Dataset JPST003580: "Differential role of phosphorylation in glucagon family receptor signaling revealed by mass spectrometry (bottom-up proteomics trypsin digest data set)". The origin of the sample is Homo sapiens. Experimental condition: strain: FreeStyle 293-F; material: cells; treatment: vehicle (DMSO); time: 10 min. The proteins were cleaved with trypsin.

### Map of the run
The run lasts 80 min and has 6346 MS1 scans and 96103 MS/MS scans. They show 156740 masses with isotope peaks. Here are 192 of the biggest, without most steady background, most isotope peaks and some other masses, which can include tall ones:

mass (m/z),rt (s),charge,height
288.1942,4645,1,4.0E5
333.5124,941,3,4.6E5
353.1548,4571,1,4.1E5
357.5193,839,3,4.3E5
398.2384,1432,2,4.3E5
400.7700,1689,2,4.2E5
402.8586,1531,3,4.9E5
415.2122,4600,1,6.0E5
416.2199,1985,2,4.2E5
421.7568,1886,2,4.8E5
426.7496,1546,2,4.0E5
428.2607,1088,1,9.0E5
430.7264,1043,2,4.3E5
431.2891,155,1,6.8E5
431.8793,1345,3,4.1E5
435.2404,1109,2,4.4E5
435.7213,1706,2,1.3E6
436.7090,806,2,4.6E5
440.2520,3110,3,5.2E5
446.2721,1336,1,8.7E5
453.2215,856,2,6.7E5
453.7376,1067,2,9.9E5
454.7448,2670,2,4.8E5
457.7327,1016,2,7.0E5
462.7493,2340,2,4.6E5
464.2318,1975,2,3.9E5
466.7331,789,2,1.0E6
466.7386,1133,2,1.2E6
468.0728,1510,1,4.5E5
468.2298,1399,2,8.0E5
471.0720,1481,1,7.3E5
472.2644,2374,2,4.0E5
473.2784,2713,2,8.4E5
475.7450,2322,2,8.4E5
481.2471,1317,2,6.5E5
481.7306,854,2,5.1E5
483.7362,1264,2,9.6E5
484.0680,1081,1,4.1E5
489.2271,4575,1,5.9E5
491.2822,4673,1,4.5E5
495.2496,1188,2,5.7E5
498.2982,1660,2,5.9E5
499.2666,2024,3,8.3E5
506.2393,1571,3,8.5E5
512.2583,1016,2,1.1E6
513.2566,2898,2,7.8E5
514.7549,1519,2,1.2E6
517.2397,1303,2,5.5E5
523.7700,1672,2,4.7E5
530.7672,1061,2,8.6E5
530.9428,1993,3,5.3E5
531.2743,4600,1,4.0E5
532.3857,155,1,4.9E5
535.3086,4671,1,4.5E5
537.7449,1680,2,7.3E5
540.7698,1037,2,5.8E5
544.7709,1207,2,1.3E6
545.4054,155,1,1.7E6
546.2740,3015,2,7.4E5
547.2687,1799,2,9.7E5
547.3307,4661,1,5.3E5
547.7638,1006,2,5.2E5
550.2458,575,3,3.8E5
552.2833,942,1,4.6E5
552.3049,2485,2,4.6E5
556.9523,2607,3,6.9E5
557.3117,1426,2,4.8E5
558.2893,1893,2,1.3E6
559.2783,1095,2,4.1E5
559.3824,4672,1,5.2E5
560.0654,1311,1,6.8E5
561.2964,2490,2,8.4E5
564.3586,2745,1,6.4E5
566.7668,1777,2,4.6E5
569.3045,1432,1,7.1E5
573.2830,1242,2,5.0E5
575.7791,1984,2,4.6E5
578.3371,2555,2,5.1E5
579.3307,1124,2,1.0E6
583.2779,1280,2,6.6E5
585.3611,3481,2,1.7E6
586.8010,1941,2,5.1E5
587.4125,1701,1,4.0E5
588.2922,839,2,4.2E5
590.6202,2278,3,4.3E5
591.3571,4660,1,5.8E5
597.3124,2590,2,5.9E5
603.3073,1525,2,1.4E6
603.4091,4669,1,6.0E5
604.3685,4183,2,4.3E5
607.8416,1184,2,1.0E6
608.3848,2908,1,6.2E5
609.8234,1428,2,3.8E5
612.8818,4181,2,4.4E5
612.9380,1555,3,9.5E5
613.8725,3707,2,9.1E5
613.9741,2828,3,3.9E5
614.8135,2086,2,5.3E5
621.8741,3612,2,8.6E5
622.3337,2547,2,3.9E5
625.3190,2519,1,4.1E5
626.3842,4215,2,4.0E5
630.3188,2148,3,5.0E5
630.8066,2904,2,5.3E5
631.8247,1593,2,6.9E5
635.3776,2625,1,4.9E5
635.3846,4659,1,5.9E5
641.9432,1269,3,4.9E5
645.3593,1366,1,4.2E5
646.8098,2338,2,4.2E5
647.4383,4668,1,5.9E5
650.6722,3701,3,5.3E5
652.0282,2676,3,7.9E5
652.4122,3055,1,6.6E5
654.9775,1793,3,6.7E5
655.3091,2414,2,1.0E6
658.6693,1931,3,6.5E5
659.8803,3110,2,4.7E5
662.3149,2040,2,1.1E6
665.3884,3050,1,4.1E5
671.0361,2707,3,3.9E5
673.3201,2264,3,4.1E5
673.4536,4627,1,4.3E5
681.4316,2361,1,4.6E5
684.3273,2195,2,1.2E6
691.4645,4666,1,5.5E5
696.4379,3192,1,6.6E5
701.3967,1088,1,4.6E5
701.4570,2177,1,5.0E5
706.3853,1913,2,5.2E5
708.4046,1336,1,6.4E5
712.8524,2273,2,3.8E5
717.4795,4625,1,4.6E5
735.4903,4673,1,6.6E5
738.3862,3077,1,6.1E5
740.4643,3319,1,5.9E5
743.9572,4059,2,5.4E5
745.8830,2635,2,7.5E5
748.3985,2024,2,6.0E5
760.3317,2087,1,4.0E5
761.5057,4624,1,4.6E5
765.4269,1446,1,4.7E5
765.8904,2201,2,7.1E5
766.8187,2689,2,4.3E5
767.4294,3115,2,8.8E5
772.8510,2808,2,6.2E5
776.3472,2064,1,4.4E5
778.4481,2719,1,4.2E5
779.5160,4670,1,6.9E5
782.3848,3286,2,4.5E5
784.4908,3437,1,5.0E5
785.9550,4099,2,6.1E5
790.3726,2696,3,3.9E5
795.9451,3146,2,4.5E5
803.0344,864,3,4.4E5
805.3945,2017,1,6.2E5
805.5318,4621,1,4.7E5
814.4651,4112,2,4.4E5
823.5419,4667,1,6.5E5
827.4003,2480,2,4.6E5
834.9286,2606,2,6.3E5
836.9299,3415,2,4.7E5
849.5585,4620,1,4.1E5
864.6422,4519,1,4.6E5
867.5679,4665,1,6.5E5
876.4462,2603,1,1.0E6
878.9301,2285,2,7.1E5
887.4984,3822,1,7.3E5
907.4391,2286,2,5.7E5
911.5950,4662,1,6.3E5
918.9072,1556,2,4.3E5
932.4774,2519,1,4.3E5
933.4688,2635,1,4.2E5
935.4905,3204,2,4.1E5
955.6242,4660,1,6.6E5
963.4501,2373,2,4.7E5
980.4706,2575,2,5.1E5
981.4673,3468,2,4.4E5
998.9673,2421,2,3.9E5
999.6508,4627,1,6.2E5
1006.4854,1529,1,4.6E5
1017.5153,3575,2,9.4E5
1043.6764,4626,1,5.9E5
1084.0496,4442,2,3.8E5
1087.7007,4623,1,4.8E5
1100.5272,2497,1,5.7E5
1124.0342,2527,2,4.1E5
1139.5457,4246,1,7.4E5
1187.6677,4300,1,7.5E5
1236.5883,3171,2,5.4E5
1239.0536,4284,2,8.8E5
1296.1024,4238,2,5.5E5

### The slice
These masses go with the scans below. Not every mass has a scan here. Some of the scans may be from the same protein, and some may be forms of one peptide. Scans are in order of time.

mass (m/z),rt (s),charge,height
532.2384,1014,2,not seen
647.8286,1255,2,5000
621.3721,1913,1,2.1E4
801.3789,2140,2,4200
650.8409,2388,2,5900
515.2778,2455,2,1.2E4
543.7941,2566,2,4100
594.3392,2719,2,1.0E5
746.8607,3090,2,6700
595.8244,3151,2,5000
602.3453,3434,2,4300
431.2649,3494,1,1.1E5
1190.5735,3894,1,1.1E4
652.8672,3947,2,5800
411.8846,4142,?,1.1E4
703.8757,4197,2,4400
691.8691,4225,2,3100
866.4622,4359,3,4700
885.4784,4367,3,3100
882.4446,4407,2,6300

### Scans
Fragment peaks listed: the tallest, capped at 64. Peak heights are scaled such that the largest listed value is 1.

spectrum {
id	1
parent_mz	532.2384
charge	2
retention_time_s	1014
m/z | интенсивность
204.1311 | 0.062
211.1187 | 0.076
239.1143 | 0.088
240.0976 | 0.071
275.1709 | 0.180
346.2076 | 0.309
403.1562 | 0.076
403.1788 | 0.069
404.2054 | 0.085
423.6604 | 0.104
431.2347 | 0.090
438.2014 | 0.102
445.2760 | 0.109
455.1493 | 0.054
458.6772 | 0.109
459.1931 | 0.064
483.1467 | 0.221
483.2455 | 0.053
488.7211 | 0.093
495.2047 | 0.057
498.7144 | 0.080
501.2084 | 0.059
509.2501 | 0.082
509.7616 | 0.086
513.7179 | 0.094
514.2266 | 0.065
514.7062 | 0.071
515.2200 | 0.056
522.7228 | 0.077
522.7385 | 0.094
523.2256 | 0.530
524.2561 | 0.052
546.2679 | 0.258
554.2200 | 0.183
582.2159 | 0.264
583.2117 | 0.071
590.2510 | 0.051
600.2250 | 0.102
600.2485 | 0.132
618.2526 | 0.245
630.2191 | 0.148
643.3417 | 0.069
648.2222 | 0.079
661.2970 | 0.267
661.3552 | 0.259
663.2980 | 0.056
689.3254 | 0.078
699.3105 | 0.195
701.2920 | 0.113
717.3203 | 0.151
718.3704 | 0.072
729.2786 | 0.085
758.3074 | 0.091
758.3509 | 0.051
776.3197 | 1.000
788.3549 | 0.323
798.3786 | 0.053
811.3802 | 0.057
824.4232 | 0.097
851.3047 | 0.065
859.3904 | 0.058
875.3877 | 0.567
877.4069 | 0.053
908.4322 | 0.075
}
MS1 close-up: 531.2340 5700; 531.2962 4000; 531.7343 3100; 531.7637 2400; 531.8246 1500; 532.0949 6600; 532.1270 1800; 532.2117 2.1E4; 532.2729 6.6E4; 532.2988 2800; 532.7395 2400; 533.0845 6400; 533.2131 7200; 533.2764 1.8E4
Fragment annotation:
* 431.2347 = y3
* 546.2679 = y4
* 661.2970 = y5
* 776.3197 = y6
* 875.3877 = y7
* 438.2014 = y7^2+
* 488.7211 = y8^2+
* 403.1788 = b4
* 459.1931 = b8^2+
* 758.3074 = y6-H2O
* 523.2256 = p-H2O^2+
* 483.1467 = DDDH internal
Best candidate: STVDDDHFK
ID confidence: almost certain, 99%
Alternative assignments: none

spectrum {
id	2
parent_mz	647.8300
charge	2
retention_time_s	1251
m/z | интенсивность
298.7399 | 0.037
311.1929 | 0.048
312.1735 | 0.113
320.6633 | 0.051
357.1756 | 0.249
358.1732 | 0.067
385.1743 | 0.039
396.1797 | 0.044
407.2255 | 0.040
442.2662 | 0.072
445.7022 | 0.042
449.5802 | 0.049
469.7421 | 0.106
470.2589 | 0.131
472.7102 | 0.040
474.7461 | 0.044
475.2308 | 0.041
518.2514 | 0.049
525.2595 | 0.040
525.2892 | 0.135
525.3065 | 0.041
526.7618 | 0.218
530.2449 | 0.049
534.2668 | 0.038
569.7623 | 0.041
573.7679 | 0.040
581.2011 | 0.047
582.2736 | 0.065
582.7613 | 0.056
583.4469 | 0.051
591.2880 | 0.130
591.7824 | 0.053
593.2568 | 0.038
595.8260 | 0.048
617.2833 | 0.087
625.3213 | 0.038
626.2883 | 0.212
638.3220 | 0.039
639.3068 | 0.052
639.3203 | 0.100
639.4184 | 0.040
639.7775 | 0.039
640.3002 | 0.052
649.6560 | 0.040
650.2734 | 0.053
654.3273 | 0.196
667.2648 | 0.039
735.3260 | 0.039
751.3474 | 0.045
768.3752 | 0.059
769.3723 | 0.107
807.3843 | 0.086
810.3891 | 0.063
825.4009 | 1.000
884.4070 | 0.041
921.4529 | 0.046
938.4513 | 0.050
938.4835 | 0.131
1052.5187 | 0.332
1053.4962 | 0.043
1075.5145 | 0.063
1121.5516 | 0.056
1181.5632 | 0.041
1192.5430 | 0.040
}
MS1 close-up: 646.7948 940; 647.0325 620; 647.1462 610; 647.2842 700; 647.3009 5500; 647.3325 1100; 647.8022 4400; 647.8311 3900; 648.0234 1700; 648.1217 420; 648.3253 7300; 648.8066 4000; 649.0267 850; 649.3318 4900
Fragment annotation:
* 312.1735 = y2
* 525.2892 = y4
* 654.3273 = y5
* 768.3752 = y6
* 825.4009 = y7
* 938.4835 = y8
* 469.7421 = y8^2+
* 1052.5187 = y9
* 526.7618 = y9^2+
* 1181.5632 = y10
* 591.2880 = y10^2+
* 357.1756 = b3
* 470.2589 = b4
* 884.4070 = b8
* 751.3474 = y6-NH3
* 807.3843 = y7-H2O
* 921.4529 = y8-NH3
* 518.2514 = y9-NH3^2+
* 582.2736 = y10-H2O^2+
* 442.2662 = a4
* 639.3203 = p-NH3^2+
Best candidate: LENLGNENVHR
ID confidence: almost certain, 99%
Alternative assignments: none

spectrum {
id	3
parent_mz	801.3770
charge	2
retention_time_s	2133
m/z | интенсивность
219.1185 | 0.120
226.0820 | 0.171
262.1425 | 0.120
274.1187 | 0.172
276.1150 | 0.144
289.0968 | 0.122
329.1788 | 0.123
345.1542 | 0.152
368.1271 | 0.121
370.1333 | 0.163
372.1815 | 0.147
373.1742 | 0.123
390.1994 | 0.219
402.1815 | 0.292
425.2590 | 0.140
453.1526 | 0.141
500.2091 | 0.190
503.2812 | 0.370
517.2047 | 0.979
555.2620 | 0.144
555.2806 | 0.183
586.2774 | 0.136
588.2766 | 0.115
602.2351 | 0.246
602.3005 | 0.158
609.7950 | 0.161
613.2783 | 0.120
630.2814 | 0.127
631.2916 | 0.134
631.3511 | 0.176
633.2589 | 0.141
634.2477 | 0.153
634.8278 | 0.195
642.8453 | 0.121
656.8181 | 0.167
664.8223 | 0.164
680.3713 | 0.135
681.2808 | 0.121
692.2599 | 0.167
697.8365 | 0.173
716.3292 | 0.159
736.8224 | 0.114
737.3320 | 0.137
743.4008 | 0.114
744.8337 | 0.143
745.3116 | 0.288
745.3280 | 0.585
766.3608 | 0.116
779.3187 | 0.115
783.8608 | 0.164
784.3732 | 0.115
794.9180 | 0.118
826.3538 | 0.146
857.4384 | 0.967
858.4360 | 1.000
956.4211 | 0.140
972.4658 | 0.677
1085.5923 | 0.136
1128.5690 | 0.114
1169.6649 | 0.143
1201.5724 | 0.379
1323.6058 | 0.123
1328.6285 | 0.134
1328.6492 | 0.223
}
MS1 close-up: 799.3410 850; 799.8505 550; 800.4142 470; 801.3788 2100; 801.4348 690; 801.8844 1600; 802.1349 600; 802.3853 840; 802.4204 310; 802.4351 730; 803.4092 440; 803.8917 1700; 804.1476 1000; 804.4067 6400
Fragment annotation:
* 262.1425 = y2
* 390.1994 = y3
* 503.2812 = y4
* 631.3511 = y5
* 857.4384 = y7
* 972.4658 = y8
* 1328.6285 = y11
* 664.8223 = y11^2+
* 744.8337 = y12^2+
* 274.1187 = b2
* 402.1815 = b3
* 517.2047 = b4
* 630.2814 = b5
* 745.3116 = b6
* 372.1815 = y3-H2O
* 373.1742 = y3-NH3
* 1323.6058 = b11-NH3
* 602.3005 = a5
* 858.4360 = y7 isotope
Best candidate: IC(cam)QDIDPEQLQDK
ID confidence: almost certain, 99%
Alternative assignments: none

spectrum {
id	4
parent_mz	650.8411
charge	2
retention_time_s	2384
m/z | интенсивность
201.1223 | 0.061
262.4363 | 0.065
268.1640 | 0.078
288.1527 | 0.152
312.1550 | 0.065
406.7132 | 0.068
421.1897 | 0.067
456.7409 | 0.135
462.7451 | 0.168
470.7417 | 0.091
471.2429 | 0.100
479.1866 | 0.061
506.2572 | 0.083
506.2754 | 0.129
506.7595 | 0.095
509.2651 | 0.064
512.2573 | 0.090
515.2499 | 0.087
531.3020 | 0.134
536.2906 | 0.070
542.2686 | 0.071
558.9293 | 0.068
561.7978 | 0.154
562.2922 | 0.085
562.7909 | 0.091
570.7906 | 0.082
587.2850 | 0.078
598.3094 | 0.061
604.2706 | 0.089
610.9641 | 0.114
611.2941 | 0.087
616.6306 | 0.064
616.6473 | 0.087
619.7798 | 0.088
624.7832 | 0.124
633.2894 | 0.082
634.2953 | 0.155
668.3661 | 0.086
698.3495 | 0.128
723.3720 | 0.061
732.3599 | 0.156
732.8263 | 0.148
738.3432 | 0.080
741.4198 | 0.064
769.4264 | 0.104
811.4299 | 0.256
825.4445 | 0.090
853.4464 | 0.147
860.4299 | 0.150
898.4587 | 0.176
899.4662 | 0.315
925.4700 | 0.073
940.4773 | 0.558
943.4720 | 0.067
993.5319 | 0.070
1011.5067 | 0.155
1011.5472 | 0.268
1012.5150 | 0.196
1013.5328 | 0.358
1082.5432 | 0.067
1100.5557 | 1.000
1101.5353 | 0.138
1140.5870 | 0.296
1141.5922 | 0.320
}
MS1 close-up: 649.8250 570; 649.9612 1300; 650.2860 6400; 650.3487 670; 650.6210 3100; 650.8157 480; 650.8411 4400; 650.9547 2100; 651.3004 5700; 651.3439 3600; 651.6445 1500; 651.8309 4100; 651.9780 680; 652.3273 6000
Fragment annotation:
* 1013.5328 = y9
* 1100.5557 = y10
* 201.1223 = b2
* 288.1527 = b3
* 769.4264 = b7
* 898.4587 = b8
* 1011.5472 = b9
* 506.2754 = b9^2+
* 1140.5870 = b10
* 570.7906 = b10^2+
* 1082.5432 = y10-H2O
* 542.2686 = y10-NH3^2+
* 993.5319 = b9-H2O
* 561.7978 = b10-H2O^2+
* 562.2922 = b10-NH3^2+
* 741.4198 = a7
* 562.7909 = b10-NH3^2+ isotope
* 1141.5922 = b10 isotope
Best candidate: TVSPDRLELEAA
ID confidence: almost certain, 99%
Alternative assignments: none

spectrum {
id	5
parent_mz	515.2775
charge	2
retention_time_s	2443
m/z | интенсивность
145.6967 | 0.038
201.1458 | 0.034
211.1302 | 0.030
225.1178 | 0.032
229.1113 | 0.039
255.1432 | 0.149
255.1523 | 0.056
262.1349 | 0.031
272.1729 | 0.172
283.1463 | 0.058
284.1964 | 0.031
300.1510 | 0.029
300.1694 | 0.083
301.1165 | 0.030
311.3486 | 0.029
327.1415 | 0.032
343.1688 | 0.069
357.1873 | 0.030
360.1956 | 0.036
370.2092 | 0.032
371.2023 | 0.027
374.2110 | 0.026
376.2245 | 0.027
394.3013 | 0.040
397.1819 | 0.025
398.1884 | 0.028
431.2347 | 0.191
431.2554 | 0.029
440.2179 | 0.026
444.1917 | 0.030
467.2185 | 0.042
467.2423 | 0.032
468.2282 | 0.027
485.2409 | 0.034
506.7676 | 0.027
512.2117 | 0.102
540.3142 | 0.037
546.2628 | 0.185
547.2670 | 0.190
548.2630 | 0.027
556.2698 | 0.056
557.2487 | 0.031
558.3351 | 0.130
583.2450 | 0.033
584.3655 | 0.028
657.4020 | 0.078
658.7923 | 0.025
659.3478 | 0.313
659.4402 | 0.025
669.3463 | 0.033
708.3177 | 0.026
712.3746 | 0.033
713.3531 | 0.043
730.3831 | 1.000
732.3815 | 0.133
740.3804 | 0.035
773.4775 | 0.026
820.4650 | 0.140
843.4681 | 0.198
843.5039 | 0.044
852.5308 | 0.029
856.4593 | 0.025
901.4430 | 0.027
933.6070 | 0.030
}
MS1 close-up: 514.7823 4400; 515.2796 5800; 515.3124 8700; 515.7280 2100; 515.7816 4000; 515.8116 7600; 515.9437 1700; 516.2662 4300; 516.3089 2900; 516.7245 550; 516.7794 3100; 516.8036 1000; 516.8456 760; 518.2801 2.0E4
Fragment annotation:
* 360.1956 = y3
* 431.2347 = y4
* 546.2628 = y5
* 659.3478 = y6
* 730.3831 = y7
* 843.4681 = y8
* 300.1694 = b2
* 371.2023 = b3
* 343.1688 = y3-NH3
* 712.3746 = y7-H2O
* 713.3531 = y7-NH3
* 357.1873 = y7-NH3^2+
* 272.1729 = a2
* 506.7676 = p-NH3^2+
Best candidate: WLAIDANAR
ID confidence: almost certain, 99%
Alternative assignments: none

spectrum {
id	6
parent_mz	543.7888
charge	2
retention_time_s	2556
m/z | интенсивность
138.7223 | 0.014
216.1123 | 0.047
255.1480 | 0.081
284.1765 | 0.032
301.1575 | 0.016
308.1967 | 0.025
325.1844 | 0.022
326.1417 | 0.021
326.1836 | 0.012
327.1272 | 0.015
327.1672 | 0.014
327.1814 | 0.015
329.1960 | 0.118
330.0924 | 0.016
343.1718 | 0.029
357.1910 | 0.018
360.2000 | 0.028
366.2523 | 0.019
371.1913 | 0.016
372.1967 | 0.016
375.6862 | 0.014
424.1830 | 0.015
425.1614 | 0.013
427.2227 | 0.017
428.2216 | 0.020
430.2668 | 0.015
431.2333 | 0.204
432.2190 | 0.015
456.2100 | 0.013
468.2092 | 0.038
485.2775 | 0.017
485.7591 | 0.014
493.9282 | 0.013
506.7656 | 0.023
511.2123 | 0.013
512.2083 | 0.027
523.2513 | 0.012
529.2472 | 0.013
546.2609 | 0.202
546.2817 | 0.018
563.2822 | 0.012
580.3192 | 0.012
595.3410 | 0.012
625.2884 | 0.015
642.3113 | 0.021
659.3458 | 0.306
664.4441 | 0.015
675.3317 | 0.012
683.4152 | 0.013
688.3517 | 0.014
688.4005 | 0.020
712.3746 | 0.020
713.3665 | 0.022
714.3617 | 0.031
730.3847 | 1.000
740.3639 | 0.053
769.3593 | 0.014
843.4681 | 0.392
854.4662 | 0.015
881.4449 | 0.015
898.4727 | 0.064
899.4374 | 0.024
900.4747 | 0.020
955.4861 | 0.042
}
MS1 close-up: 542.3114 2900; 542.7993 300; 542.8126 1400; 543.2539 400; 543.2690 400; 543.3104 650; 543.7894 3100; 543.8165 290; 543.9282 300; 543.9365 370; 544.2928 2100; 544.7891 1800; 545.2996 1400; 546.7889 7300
Against scan 5, this peptide measures about 57.02 Da heavier. Recurring here: scan 5's y3, y4, y5, y6, y7 and y8. Moved by the same mass: that scan's b2 to 357.1910, b3 to 428.2216.
Fragment annotation:
* 360.2000 = y3
* 431.2333 = y4
* 546.2609 = y5
* 659.3458 = y6
* 730.3847 = y7
* 843.4681 = y8
* 357.1910 = b2
* 428.2216 = b3
* 343.1718 = y3-NH3
* 642.3113 = y6-NH3
* 712.3746 = y7-H2O
* 713.3665 = y7-NH3
* 216.1123 = a1
* 329.1960 = a2
* 371.1913 = AIDA internal
Best candidate: (cam)-WLAIDANAR
ID confidence: more likely than not, 75%
Alternative assignments: none

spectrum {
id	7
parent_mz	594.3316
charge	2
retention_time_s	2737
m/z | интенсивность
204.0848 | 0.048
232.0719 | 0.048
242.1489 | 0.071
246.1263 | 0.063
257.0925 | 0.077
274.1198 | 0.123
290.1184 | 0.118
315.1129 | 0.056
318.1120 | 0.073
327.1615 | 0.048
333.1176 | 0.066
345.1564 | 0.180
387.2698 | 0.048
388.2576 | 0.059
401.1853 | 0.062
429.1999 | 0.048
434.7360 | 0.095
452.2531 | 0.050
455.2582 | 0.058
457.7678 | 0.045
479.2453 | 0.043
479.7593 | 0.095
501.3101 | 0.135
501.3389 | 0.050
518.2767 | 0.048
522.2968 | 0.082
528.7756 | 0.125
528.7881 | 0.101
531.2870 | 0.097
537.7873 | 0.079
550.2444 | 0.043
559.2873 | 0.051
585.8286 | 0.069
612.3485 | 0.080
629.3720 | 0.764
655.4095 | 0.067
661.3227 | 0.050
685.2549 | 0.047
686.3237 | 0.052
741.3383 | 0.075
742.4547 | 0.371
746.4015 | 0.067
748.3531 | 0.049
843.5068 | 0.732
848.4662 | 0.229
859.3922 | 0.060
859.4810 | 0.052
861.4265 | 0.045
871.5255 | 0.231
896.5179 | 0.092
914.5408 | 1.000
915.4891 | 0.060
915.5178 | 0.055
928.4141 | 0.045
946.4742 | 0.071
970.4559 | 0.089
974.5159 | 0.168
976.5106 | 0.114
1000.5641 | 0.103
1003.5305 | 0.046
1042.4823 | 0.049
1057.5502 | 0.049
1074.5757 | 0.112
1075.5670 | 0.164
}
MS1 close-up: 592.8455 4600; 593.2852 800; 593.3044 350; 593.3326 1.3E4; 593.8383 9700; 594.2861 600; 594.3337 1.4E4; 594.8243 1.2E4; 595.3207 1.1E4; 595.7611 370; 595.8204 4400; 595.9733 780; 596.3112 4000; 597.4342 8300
Fragment annotation:
* 387.2698 = y3
* 501.3101 = y4
* 629.3720 = y5
* 742.4547 = y6
* 843.5068 = y7
* 914.5408 = y8
* 457.7678 = y8^2+
* 1074.5757 = y9
* 537.7873 = y9^2+
* 274.1198 = b2
* 345.1564 = b3
* 559.2873 = b5
* 612.3485 = y5-NH3
* 896.5179 = y8-H2O
* 1057.5502 = y9-NH3
* 528.7881 = y9-H2O^2+
* 246.1263 = a2
* 585.8286 = p-NH3^2+
* 232.0719 = C(cam)A internal
* 242.1489 = LQ internal
* 455.2582 = LQNV internal
Best candidate: LC(cam)ATLQNVLR
ID confidence: almost certain, 99%
Alternative assignments: none

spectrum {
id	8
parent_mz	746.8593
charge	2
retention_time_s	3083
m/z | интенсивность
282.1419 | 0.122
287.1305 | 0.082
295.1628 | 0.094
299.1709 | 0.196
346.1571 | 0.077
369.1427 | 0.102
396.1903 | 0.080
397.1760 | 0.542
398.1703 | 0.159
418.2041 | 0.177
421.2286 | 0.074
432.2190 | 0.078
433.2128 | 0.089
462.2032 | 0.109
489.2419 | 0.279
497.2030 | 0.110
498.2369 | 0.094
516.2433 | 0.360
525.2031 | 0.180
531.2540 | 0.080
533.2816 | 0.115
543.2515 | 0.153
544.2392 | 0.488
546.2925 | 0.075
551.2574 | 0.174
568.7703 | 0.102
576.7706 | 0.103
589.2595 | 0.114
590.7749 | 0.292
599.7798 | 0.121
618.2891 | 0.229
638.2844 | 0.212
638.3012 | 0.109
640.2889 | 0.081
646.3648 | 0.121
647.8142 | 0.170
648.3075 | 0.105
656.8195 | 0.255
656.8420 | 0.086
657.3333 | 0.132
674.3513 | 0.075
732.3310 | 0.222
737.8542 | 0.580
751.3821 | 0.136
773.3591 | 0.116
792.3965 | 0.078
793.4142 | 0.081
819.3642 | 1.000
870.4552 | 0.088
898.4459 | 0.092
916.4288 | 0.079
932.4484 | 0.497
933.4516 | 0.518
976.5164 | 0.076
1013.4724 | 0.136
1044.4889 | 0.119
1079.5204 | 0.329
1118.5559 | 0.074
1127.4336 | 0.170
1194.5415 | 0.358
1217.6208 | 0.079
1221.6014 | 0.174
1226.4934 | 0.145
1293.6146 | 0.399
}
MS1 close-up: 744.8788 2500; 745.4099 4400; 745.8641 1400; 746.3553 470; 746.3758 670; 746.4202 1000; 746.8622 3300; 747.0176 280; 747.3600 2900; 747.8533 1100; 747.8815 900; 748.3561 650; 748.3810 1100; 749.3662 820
Fragment annotation:
* 295.1628 = y2
* 432.2190 = y3
* 489.2419 = y4
* 618.2891 = y5
* 732.3310 = y6
* 819.3642 = y7
* 932.4484 = y8
* 1079.5204 = y9
* 1194.5415 = y10
* 1293.6146 = y11
* 299.1709 = b3
* 674.3513 = b6
* 599.7798 = b11^2+
* 531.2540 = y9-H2O^2+
* 589.2595 = y10-NH3^2+
* 638.3012 = y11-H2O^2+
* 282.1419 = b3-NH3
* 396.1903 = b4-H2O
* 397.1760 = b4-NH3
* 543.2515 = b5-H2O
* 544.2392 = b5-NH3
* 657.3333 = b6-NH3
* 590.7749 = b11-H2O^2+
* 647.8142 = b12-NH3^2+
* 737.8542 = p-H2O^2+
* 933.4516 = y8 isotope
Best candidate: QAVDFLSNEGHIY
ID confidence: almost certain, 99%
Alternative assignments: none

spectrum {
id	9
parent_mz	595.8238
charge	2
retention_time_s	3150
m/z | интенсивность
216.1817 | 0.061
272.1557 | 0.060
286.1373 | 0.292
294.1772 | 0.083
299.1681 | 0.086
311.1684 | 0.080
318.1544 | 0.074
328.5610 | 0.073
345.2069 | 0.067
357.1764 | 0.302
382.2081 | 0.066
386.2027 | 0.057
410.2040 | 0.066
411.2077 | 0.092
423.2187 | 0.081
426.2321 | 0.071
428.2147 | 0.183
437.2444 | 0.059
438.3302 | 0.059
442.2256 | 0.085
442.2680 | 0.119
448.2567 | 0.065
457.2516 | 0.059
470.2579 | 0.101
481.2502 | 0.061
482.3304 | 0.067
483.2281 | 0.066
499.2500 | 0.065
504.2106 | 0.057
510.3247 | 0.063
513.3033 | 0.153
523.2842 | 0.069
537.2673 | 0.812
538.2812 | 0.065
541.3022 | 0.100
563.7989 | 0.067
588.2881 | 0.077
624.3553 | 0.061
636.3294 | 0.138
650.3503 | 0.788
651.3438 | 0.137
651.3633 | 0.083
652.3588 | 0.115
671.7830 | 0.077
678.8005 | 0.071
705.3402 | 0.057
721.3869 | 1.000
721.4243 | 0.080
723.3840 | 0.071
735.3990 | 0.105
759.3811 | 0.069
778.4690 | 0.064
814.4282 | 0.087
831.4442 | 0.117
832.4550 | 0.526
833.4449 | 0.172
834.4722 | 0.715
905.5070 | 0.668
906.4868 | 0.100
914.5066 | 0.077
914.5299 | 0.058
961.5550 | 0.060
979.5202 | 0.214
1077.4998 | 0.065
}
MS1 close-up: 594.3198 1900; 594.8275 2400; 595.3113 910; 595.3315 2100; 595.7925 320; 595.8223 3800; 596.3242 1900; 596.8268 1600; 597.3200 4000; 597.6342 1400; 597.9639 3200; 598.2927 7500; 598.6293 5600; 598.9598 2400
Fragment annotation:
* 294.1772 = y2
* 423.2187 = y3
* 537.2673 = y5
* 650.3503 = y6
* 721.3869 = y7
* 834.4722 = y8
* 905.5070 = y9
* 286.1373 = b3
* 357.1764 = b4
* 470.2579 = b5
* 541.3022 = b6
* 523.2842 = b6-H2O
* 442.2680 = a5
* 513.3033 = a6
Best candidate: GDIALAIGGEFK
ID confidence: almost certain, 99%
Alternative assignments: none

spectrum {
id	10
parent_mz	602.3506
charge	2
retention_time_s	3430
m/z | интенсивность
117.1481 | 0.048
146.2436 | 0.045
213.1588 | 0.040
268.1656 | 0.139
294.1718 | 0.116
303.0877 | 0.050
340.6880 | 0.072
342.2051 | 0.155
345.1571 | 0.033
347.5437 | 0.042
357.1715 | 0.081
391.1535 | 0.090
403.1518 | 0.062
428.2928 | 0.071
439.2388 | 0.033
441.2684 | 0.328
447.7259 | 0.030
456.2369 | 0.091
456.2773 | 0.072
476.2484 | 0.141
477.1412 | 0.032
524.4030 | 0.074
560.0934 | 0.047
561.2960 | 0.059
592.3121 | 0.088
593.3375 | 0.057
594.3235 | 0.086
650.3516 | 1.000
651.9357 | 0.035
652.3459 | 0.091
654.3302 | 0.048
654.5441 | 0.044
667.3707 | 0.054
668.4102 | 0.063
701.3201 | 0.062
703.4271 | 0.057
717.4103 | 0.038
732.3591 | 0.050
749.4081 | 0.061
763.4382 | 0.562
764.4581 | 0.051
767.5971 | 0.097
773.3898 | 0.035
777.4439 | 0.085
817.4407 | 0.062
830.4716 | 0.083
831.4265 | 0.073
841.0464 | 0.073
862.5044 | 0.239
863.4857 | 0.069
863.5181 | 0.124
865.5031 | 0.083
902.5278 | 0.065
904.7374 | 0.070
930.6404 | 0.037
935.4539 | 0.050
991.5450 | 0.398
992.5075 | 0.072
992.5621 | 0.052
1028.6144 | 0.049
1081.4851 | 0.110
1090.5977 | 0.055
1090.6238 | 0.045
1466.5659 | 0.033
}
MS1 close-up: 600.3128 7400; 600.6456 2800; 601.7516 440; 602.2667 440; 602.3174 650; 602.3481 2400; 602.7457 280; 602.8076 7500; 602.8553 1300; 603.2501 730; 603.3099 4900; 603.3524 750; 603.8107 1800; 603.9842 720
Fragment annotation:
* 593.3375 = y5
* 650.3516 = y6
* 763.4382 = y7
* 862.5044 = y8
* 991.5450 = y9
* 1090.6238 = y10
* 213.1588 = b2
* 342.2051 = b3
* 441.2684 = b4
* 668.4102 = b7
Best candidate: LVEVLGGEFLK
ID confidence: almost certain, 99%
Alternative assignments: none

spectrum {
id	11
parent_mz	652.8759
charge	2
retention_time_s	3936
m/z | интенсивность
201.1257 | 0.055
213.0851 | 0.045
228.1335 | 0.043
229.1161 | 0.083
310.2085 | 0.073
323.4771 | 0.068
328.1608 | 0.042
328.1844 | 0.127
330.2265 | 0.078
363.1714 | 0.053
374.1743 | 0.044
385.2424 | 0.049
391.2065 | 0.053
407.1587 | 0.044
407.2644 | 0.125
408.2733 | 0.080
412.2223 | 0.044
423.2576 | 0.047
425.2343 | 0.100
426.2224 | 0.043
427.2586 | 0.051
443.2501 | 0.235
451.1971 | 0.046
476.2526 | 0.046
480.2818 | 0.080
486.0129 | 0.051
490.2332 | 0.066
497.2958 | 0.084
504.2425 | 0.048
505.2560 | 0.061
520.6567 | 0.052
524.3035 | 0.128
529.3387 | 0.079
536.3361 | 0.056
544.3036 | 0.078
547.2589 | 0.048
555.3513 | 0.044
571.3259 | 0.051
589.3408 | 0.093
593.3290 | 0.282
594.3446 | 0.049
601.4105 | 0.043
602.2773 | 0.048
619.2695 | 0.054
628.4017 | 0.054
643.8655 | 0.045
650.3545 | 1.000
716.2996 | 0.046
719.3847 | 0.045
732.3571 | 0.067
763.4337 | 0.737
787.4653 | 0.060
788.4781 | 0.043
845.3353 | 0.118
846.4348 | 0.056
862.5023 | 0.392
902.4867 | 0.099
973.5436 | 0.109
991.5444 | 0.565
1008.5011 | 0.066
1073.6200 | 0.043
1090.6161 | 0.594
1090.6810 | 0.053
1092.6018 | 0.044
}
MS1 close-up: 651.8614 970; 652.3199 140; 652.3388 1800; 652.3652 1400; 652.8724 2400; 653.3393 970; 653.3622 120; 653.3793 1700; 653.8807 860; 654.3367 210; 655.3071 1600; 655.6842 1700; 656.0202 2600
Compared with scan 10, the neutral mass is about 101.05 Da heavier. Recurring here: scan 10's y5, y6, y7, y8, y9 and y10. Moved by the same mass: that scan's b3 to 443.2501 (b4 here).
Fragment annotation:
* 407.2644 = y3
* 593.3290 = y5
* 650.3545 = y6
* 763.4337 = y7
* 862.5023 = y8
* 991.5444 = y9
* 1090.6161 = y10
* 443.2501 = b4
* 973.5436 = y9-H2O
* 425.2343 = b4-H2O
* 524.3035 = b5-H2O
* 643.8655 = p-H2O^2+
* 228.1335 = LGG internal
* 229.1161 = VE internal
* 328.1844 = VEV internal
Best candidate: TLVEVLGGEFLK
ID confidence: almost certain, 99%
Alternative assignments: none

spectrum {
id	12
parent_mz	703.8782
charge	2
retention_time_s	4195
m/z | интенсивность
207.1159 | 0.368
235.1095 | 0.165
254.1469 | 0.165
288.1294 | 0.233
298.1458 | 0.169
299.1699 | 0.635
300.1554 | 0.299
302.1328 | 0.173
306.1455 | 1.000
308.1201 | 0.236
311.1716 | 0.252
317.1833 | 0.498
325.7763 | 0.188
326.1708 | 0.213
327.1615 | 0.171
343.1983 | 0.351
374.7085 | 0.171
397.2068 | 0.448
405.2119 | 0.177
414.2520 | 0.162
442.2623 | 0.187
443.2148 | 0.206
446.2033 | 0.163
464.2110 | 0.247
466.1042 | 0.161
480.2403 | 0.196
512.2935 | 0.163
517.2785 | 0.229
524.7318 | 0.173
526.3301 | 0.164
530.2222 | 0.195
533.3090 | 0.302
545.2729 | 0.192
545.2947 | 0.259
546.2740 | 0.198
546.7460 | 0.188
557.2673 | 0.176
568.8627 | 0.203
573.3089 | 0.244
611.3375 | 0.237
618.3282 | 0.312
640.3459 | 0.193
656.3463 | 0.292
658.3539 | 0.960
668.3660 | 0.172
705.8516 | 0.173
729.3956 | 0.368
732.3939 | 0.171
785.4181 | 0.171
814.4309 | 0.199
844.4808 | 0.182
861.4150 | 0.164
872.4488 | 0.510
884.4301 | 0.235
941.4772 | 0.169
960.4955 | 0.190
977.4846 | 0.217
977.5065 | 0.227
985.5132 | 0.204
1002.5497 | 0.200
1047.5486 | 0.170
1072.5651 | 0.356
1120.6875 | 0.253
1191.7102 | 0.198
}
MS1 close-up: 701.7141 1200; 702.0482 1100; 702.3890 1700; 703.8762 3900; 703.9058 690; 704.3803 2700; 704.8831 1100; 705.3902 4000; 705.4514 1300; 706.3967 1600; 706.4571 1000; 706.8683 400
Fragment annotation:
* 317.1833 = y3
* 844.4808 = y8
* 1002.5497 = y10
* 235.1095 = b2
* 306.1455 = b3
* 405.2119 = b4
* 299.1699 = y3-H2O
* 300.1554 = y3-NH3
* 545.2729 = b6-H2O
* 658.3539 = b7-H2O
* 729.3956 = b8-H2O
* 1072.5651 = b11-H2O
* 207.1159 = a2
* 302.1328 = AET internal
* 343.1983 = TIQ internal
Best candidate: SFAVGTLAETIQGL
ID confidence: highly likely, 90%
Alternative assignments: none

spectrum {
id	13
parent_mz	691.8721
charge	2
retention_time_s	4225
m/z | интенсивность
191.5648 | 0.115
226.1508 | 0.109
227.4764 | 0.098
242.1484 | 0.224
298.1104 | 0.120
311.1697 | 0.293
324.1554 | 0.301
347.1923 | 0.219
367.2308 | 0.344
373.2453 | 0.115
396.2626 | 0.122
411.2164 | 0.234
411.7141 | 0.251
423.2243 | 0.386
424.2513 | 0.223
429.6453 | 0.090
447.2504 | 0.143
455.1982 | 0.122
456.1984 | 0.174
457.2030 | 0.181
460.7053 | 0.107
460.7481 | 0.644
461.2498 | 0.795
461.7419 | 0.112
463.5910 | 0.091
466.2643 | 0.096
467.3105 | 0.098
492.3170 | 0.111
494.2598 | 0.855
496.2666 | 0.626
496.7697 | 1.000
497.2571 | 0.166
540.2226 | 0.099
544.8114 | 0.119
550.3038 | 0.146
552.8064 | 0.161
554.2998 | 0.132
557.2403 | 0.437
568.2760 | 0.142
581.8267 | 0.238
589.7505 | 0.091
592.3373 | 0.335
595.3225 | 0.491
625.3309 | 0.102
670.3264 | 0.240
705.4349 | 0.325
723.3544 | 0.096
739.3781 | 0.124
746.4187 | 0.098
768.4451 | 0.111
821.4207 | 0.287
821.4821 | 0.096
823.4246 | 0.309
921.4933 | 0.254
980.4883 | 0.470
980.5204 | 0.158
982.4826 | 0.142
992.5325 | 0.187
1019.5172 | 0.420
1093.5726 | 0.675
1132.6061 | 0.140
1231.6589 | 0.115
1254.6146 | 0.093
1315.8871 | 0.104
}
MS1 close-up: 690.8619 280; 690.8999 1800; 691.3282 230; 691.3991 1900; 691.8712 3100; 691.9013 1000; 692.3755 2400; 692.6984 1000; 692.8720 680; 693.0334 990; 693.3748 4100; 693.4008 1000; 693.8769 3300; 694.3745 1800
Fragment annotation:
* 311.1697 = b4
* 424.2513 = b5
* 592.3373 = b7
* 705.4349 = b8
* 980.4883 = b10
* 1093.5726 = b11
* 396.2626 = a5
Best candidate: APAALPALC(cam)DLLAS
ID confidence: more likely than not, 70%
Alternative assignments: none

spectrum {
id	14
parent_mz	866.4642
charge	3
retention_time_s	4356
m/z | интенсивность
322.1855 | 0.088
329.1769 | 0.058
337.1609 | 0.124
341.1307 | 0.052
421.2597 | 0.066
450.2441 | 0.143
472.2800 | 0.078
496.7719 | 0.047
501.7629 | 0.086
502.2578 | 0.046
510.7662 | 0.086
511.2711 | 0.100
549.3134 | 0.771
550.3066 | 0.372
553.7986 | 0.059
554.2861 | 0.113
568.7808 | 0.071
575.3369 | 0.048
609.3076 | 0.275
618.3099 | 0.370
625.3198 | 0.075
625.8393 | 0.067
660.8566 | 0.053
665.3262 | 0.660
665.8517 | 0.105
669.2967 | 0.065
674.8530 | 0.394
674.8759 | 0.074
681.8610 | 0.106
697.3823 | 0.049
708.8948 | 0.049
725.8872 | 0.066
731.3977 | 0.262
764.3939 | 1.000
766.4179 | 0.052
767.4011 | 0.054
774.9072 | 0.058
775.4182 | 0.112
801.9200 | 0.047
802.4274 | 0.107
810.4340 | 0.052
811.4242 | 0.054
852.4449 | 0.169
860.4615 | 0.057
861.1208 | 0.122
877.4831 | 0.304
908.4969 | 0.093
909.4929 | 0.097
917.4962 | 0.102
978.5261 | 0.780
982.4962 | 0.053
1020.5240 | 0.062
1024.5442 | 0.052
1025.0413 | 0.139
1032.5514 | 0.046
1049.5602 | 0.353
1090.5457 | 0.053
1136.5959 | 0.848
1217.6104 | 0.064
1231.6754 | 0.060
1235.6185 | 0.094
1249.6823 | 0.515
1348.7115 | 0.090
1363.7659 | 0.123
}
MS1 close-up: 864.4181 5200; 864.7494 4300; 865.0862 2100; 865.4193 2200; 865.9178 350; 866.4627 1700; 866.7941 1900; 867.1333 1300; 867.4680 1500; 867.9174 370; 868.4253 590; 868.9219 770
Fragment annotation:
* 322.1855 = y2
* 421.2597 = y3
* 550.3066 = y4
* 665.3262 = y5
* 764.3939 = y6
* 877.4831 = y7
* 978.5261 = y8
* 1049.5602 = y9
* 1136.5959 = y10
* 1249.6823 = y11
* 1025.0413 = y18^2+
* 337.1609 = b3
* 450.2441 = b4
* 549.3134 = b5
* 1020.5240 = b9
* 510.7662 = b9^2+
* 554.2861 = b10^2+
* 1235.6185 = b11
* 618.3099 = b11^2+
* 1348.7115 = b12
* 674.8530 = b12^2+
* 731.3977 = b13^2+
* 774.9072 = b14^2+
* 810.4340 = b15^2+
* 917.4962 = b17^2+
* 1024.5442 = b19^2+
* 1032.5514 = y9-NH3
* 1231.6754 = y11-H2O
* 501.7629 = b9-H2O^2+
* 502.2578 = b9-NH3^2+
* 1090.5457 = b10-NH3
* 1217.6104 = b11-H2O
* 609.3076 = b11-H2O^2+
* 665.8517 = b12-H2O^2+
* 801.9200 = b15-NH3^2+
* 852.4449 = b16-NH3^2+
* 908.4969 = b17-H2O^2+
* 860.4615 = p-H2O^3+
* 511.2711 = b9^2+ isotope
Best candidate: AQHIVPC(cam)TISQLLSATLVDEVFR
ID confidence: almost certain, 99%
Alternative assignments: none

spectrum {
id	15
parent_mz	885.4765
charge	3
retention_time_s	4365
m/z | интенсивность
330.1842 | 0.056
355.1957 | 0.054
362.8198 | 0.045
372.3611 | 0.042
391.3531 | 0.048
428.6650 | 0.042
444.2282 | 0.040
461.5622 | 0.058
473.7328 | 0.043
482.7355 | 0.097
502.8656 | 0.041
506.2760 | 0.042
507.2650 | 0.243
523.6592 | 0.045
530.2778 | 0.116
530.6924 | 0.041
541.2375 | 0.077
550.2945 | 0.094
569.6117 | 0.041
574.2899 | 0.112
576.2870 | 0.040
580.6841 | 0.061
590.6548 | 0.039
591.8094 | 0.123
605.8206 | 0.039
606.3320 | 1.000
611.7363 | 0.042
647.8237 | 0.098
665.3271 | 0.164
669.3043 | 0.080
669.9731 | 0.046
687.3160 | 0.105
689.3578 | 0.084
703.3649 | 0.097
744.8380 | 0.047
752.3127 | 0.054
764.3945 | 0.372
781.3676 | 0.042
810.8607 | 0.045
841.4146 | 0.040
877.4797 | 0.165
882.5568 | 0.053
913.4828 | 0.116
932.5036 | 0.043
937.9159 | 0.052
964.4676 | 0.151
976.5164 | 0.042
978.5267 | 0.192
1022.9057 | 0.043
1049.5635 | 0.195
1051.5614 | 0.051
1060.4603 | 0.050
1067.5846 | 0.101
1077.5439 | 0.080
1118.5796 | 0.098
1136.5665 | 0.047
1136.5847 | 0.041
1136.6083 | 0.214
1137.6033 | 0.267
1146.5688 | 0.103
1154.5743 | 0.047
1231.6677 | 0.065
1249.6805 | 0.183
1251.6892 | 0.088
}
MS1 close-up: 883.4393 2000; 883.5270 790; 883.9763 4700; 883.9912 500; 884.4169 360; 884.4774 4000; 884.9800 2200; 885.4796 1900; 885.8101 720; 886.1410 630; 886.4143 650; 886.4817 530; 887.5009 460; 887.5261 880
Against scan 14, this peptide measures about 57.04 Da heavier. Recurring here: scan 14's y4, y5, y6, y7, y8, y9, y10 and y11. Moved by the same mass, divided by the ion's charge: that scan's b9 to 1077.5439, b12^2+ to 703.3649.
Fragment annotation:
* 550.2945 = y4
* 665.3271 = y5
* 764.3945 = y6
* 877.4797 = y7
* 978.5267 = y8
* 1049.5635 = y9
* 1136.5847 = y10
* 1249.6805 = y11
* 976.5164 = y17^2+
* 507.2650 = b4
* 606.3320 = b5
* 964.4676 = b8
* 482.7355 = b8^2+
* 1077.5439 = b9
* 703.3649 = b12^2+
* 1118.5796 = y10-H2O
* 1231.6677 = y11-H2O
* 473.7328 = b8-H2O^2+
* 530.2778 = b9-H2O^2+
* 1146.5688 = b10-H2O
* 574.2899 = b10-NH3^2+
* 687.3160 = PC(cam)TISQ internal
Best candidate: (cam)-AQHIVPC(cam)TISQLLSATLVDEVFR
ID confidence: about even, 55%
Alternative assignments: AQH(cam)IVPC(cam)TISQLLSATLVDEVFR (less likely, 10%)
The fragments leave the site open.

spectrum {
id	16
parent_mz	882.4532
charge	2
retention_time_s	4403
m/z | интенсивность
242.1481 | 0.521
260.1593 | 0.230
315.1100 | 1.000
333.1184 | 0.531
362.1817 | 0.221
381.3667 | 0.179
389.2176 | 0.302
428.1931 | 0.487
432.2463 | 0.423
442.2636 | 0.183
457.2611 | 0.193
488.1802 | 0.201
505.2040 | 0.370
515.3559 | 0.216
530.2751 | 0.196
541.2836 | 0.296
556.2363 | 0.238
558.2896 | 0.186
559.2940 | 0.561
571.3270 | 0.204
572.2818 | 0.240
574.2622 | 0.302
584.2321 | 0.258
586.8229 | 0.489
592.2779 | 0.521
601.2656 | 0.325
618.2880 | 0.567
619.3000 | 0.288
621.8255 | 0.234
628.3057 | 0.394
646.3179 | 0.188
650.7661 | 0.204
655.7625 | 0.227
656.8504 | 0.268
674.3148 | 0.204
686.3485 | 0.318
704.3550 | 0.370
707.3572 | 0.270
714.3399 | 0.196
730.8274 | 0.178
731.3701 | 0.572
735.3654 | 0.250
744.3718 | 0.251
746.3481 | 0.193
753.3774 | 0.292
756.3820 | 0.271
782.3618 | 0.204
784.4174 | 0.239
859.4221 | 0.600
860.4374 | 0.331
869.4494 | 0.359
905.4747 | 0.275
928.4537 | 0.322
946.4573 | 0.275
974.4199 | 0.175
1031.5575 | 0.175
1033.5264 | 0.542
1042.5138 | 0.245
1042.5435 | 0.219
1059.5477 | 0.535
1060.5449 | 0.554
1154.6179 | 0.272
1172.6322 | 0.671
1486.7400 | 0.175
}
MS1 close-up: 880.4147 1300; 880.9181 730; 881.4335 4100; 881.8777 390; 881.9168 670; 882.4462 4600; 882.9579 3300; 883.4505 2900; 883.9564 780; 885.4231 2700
Fragment annotation:
* 260.1593 = y2
* 432.2463 = y4
* 592.2779 = y5
* 905.4747 = y8
* 1033.5264 = y9
* 242.1481 = b2
* 389.2176 = b3
* 618.2880 = b5
* 731.3701 = b6
* 859.4221 = b7
* 946.4573 = b8
* 1059.5477 = b9
* 1172.6322 = b10
* 574.2622 = y5-H2O
* 601.2656 = b5-NH3
* 714.3399 = b6-NH3
* 928.4537 = b8-H2O
* 1042.5138 = b9-NH3
* 1154.6179 = b10-H2O
* 1486.7400 = b13-H2O
* 442.2636 = LQSL internal
* 505.2040 = QFND internal
* 1060.5449 = b9 isotope
Best candidate: IQFNDLQSLLC(cam)ATLQ
ID confidence: almost certain, 99%
Alternative assignments: none

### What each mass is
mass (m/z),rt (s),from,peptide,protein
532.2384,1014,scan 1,STVDDDHFK,RPA2
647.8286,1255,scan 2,LENLGNENVHR,KPNB1
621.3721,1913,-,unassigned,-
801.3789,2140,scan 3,IC(cam)QDIDPEQLQDK,KPNB1
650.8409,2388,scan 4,TVSPDRLELEAA,KPNB1
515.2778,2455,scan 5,WLAIDANAR,KPNB1
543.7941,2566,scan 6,(cam)-WLAIDANAR (uncertain),"KPNB1, if the peptide is right"
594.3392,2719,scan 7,LC(cam)ATLQNVLR,KPNB1
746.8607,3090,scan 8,QAVDFLSNEGHIY,RPA2
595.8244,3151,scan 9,GDIALAIGGEFK,KPNB1
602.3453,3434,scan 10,LVEVLGGEFLK,KPNB1
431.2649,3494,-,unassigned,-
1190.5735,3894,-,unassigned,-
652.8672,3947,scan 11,TLVEVLGGEFLK,KPNB1
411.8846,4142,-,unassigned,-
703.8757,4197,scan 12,SFAVGTLAETIQGL,IPO4
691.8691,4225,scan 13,APAALPALC(cam)DLLAS (uncertain),"IPO4, if the peptide is right"
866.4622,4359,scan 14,AQHIVPC(cam)TISQLLSATLVDEVFR,RPA2
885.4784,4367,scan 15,(cam)-AQHIVPC(cam)TISQLLSATLVDEVFR (uncertain),"RPA2, if the peptide is right"
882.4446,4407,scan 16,IQFNDLQSLLC(cam)ATLQ,KPNB1

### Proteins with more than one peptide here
- Scans 1, 8 and 14: 3 peptides of Replication protein A 32 kDa subunit (RPA2, P15927). These scans cover residues 43-65 and 244-265 of its 270 residues. Scan 15 may belong here too.
- Scans 2, 3, 4, 5, 7, 9, 10, 11 and 16: 9 peptides of Importin subunit beta-1 (KPNB1, Q14974). These scans cover residues 10-21, 80-88, 157-169, 575-593, 634-645, 697-707 and 718-729 of its 876 residues. Scan 6 may belong here too.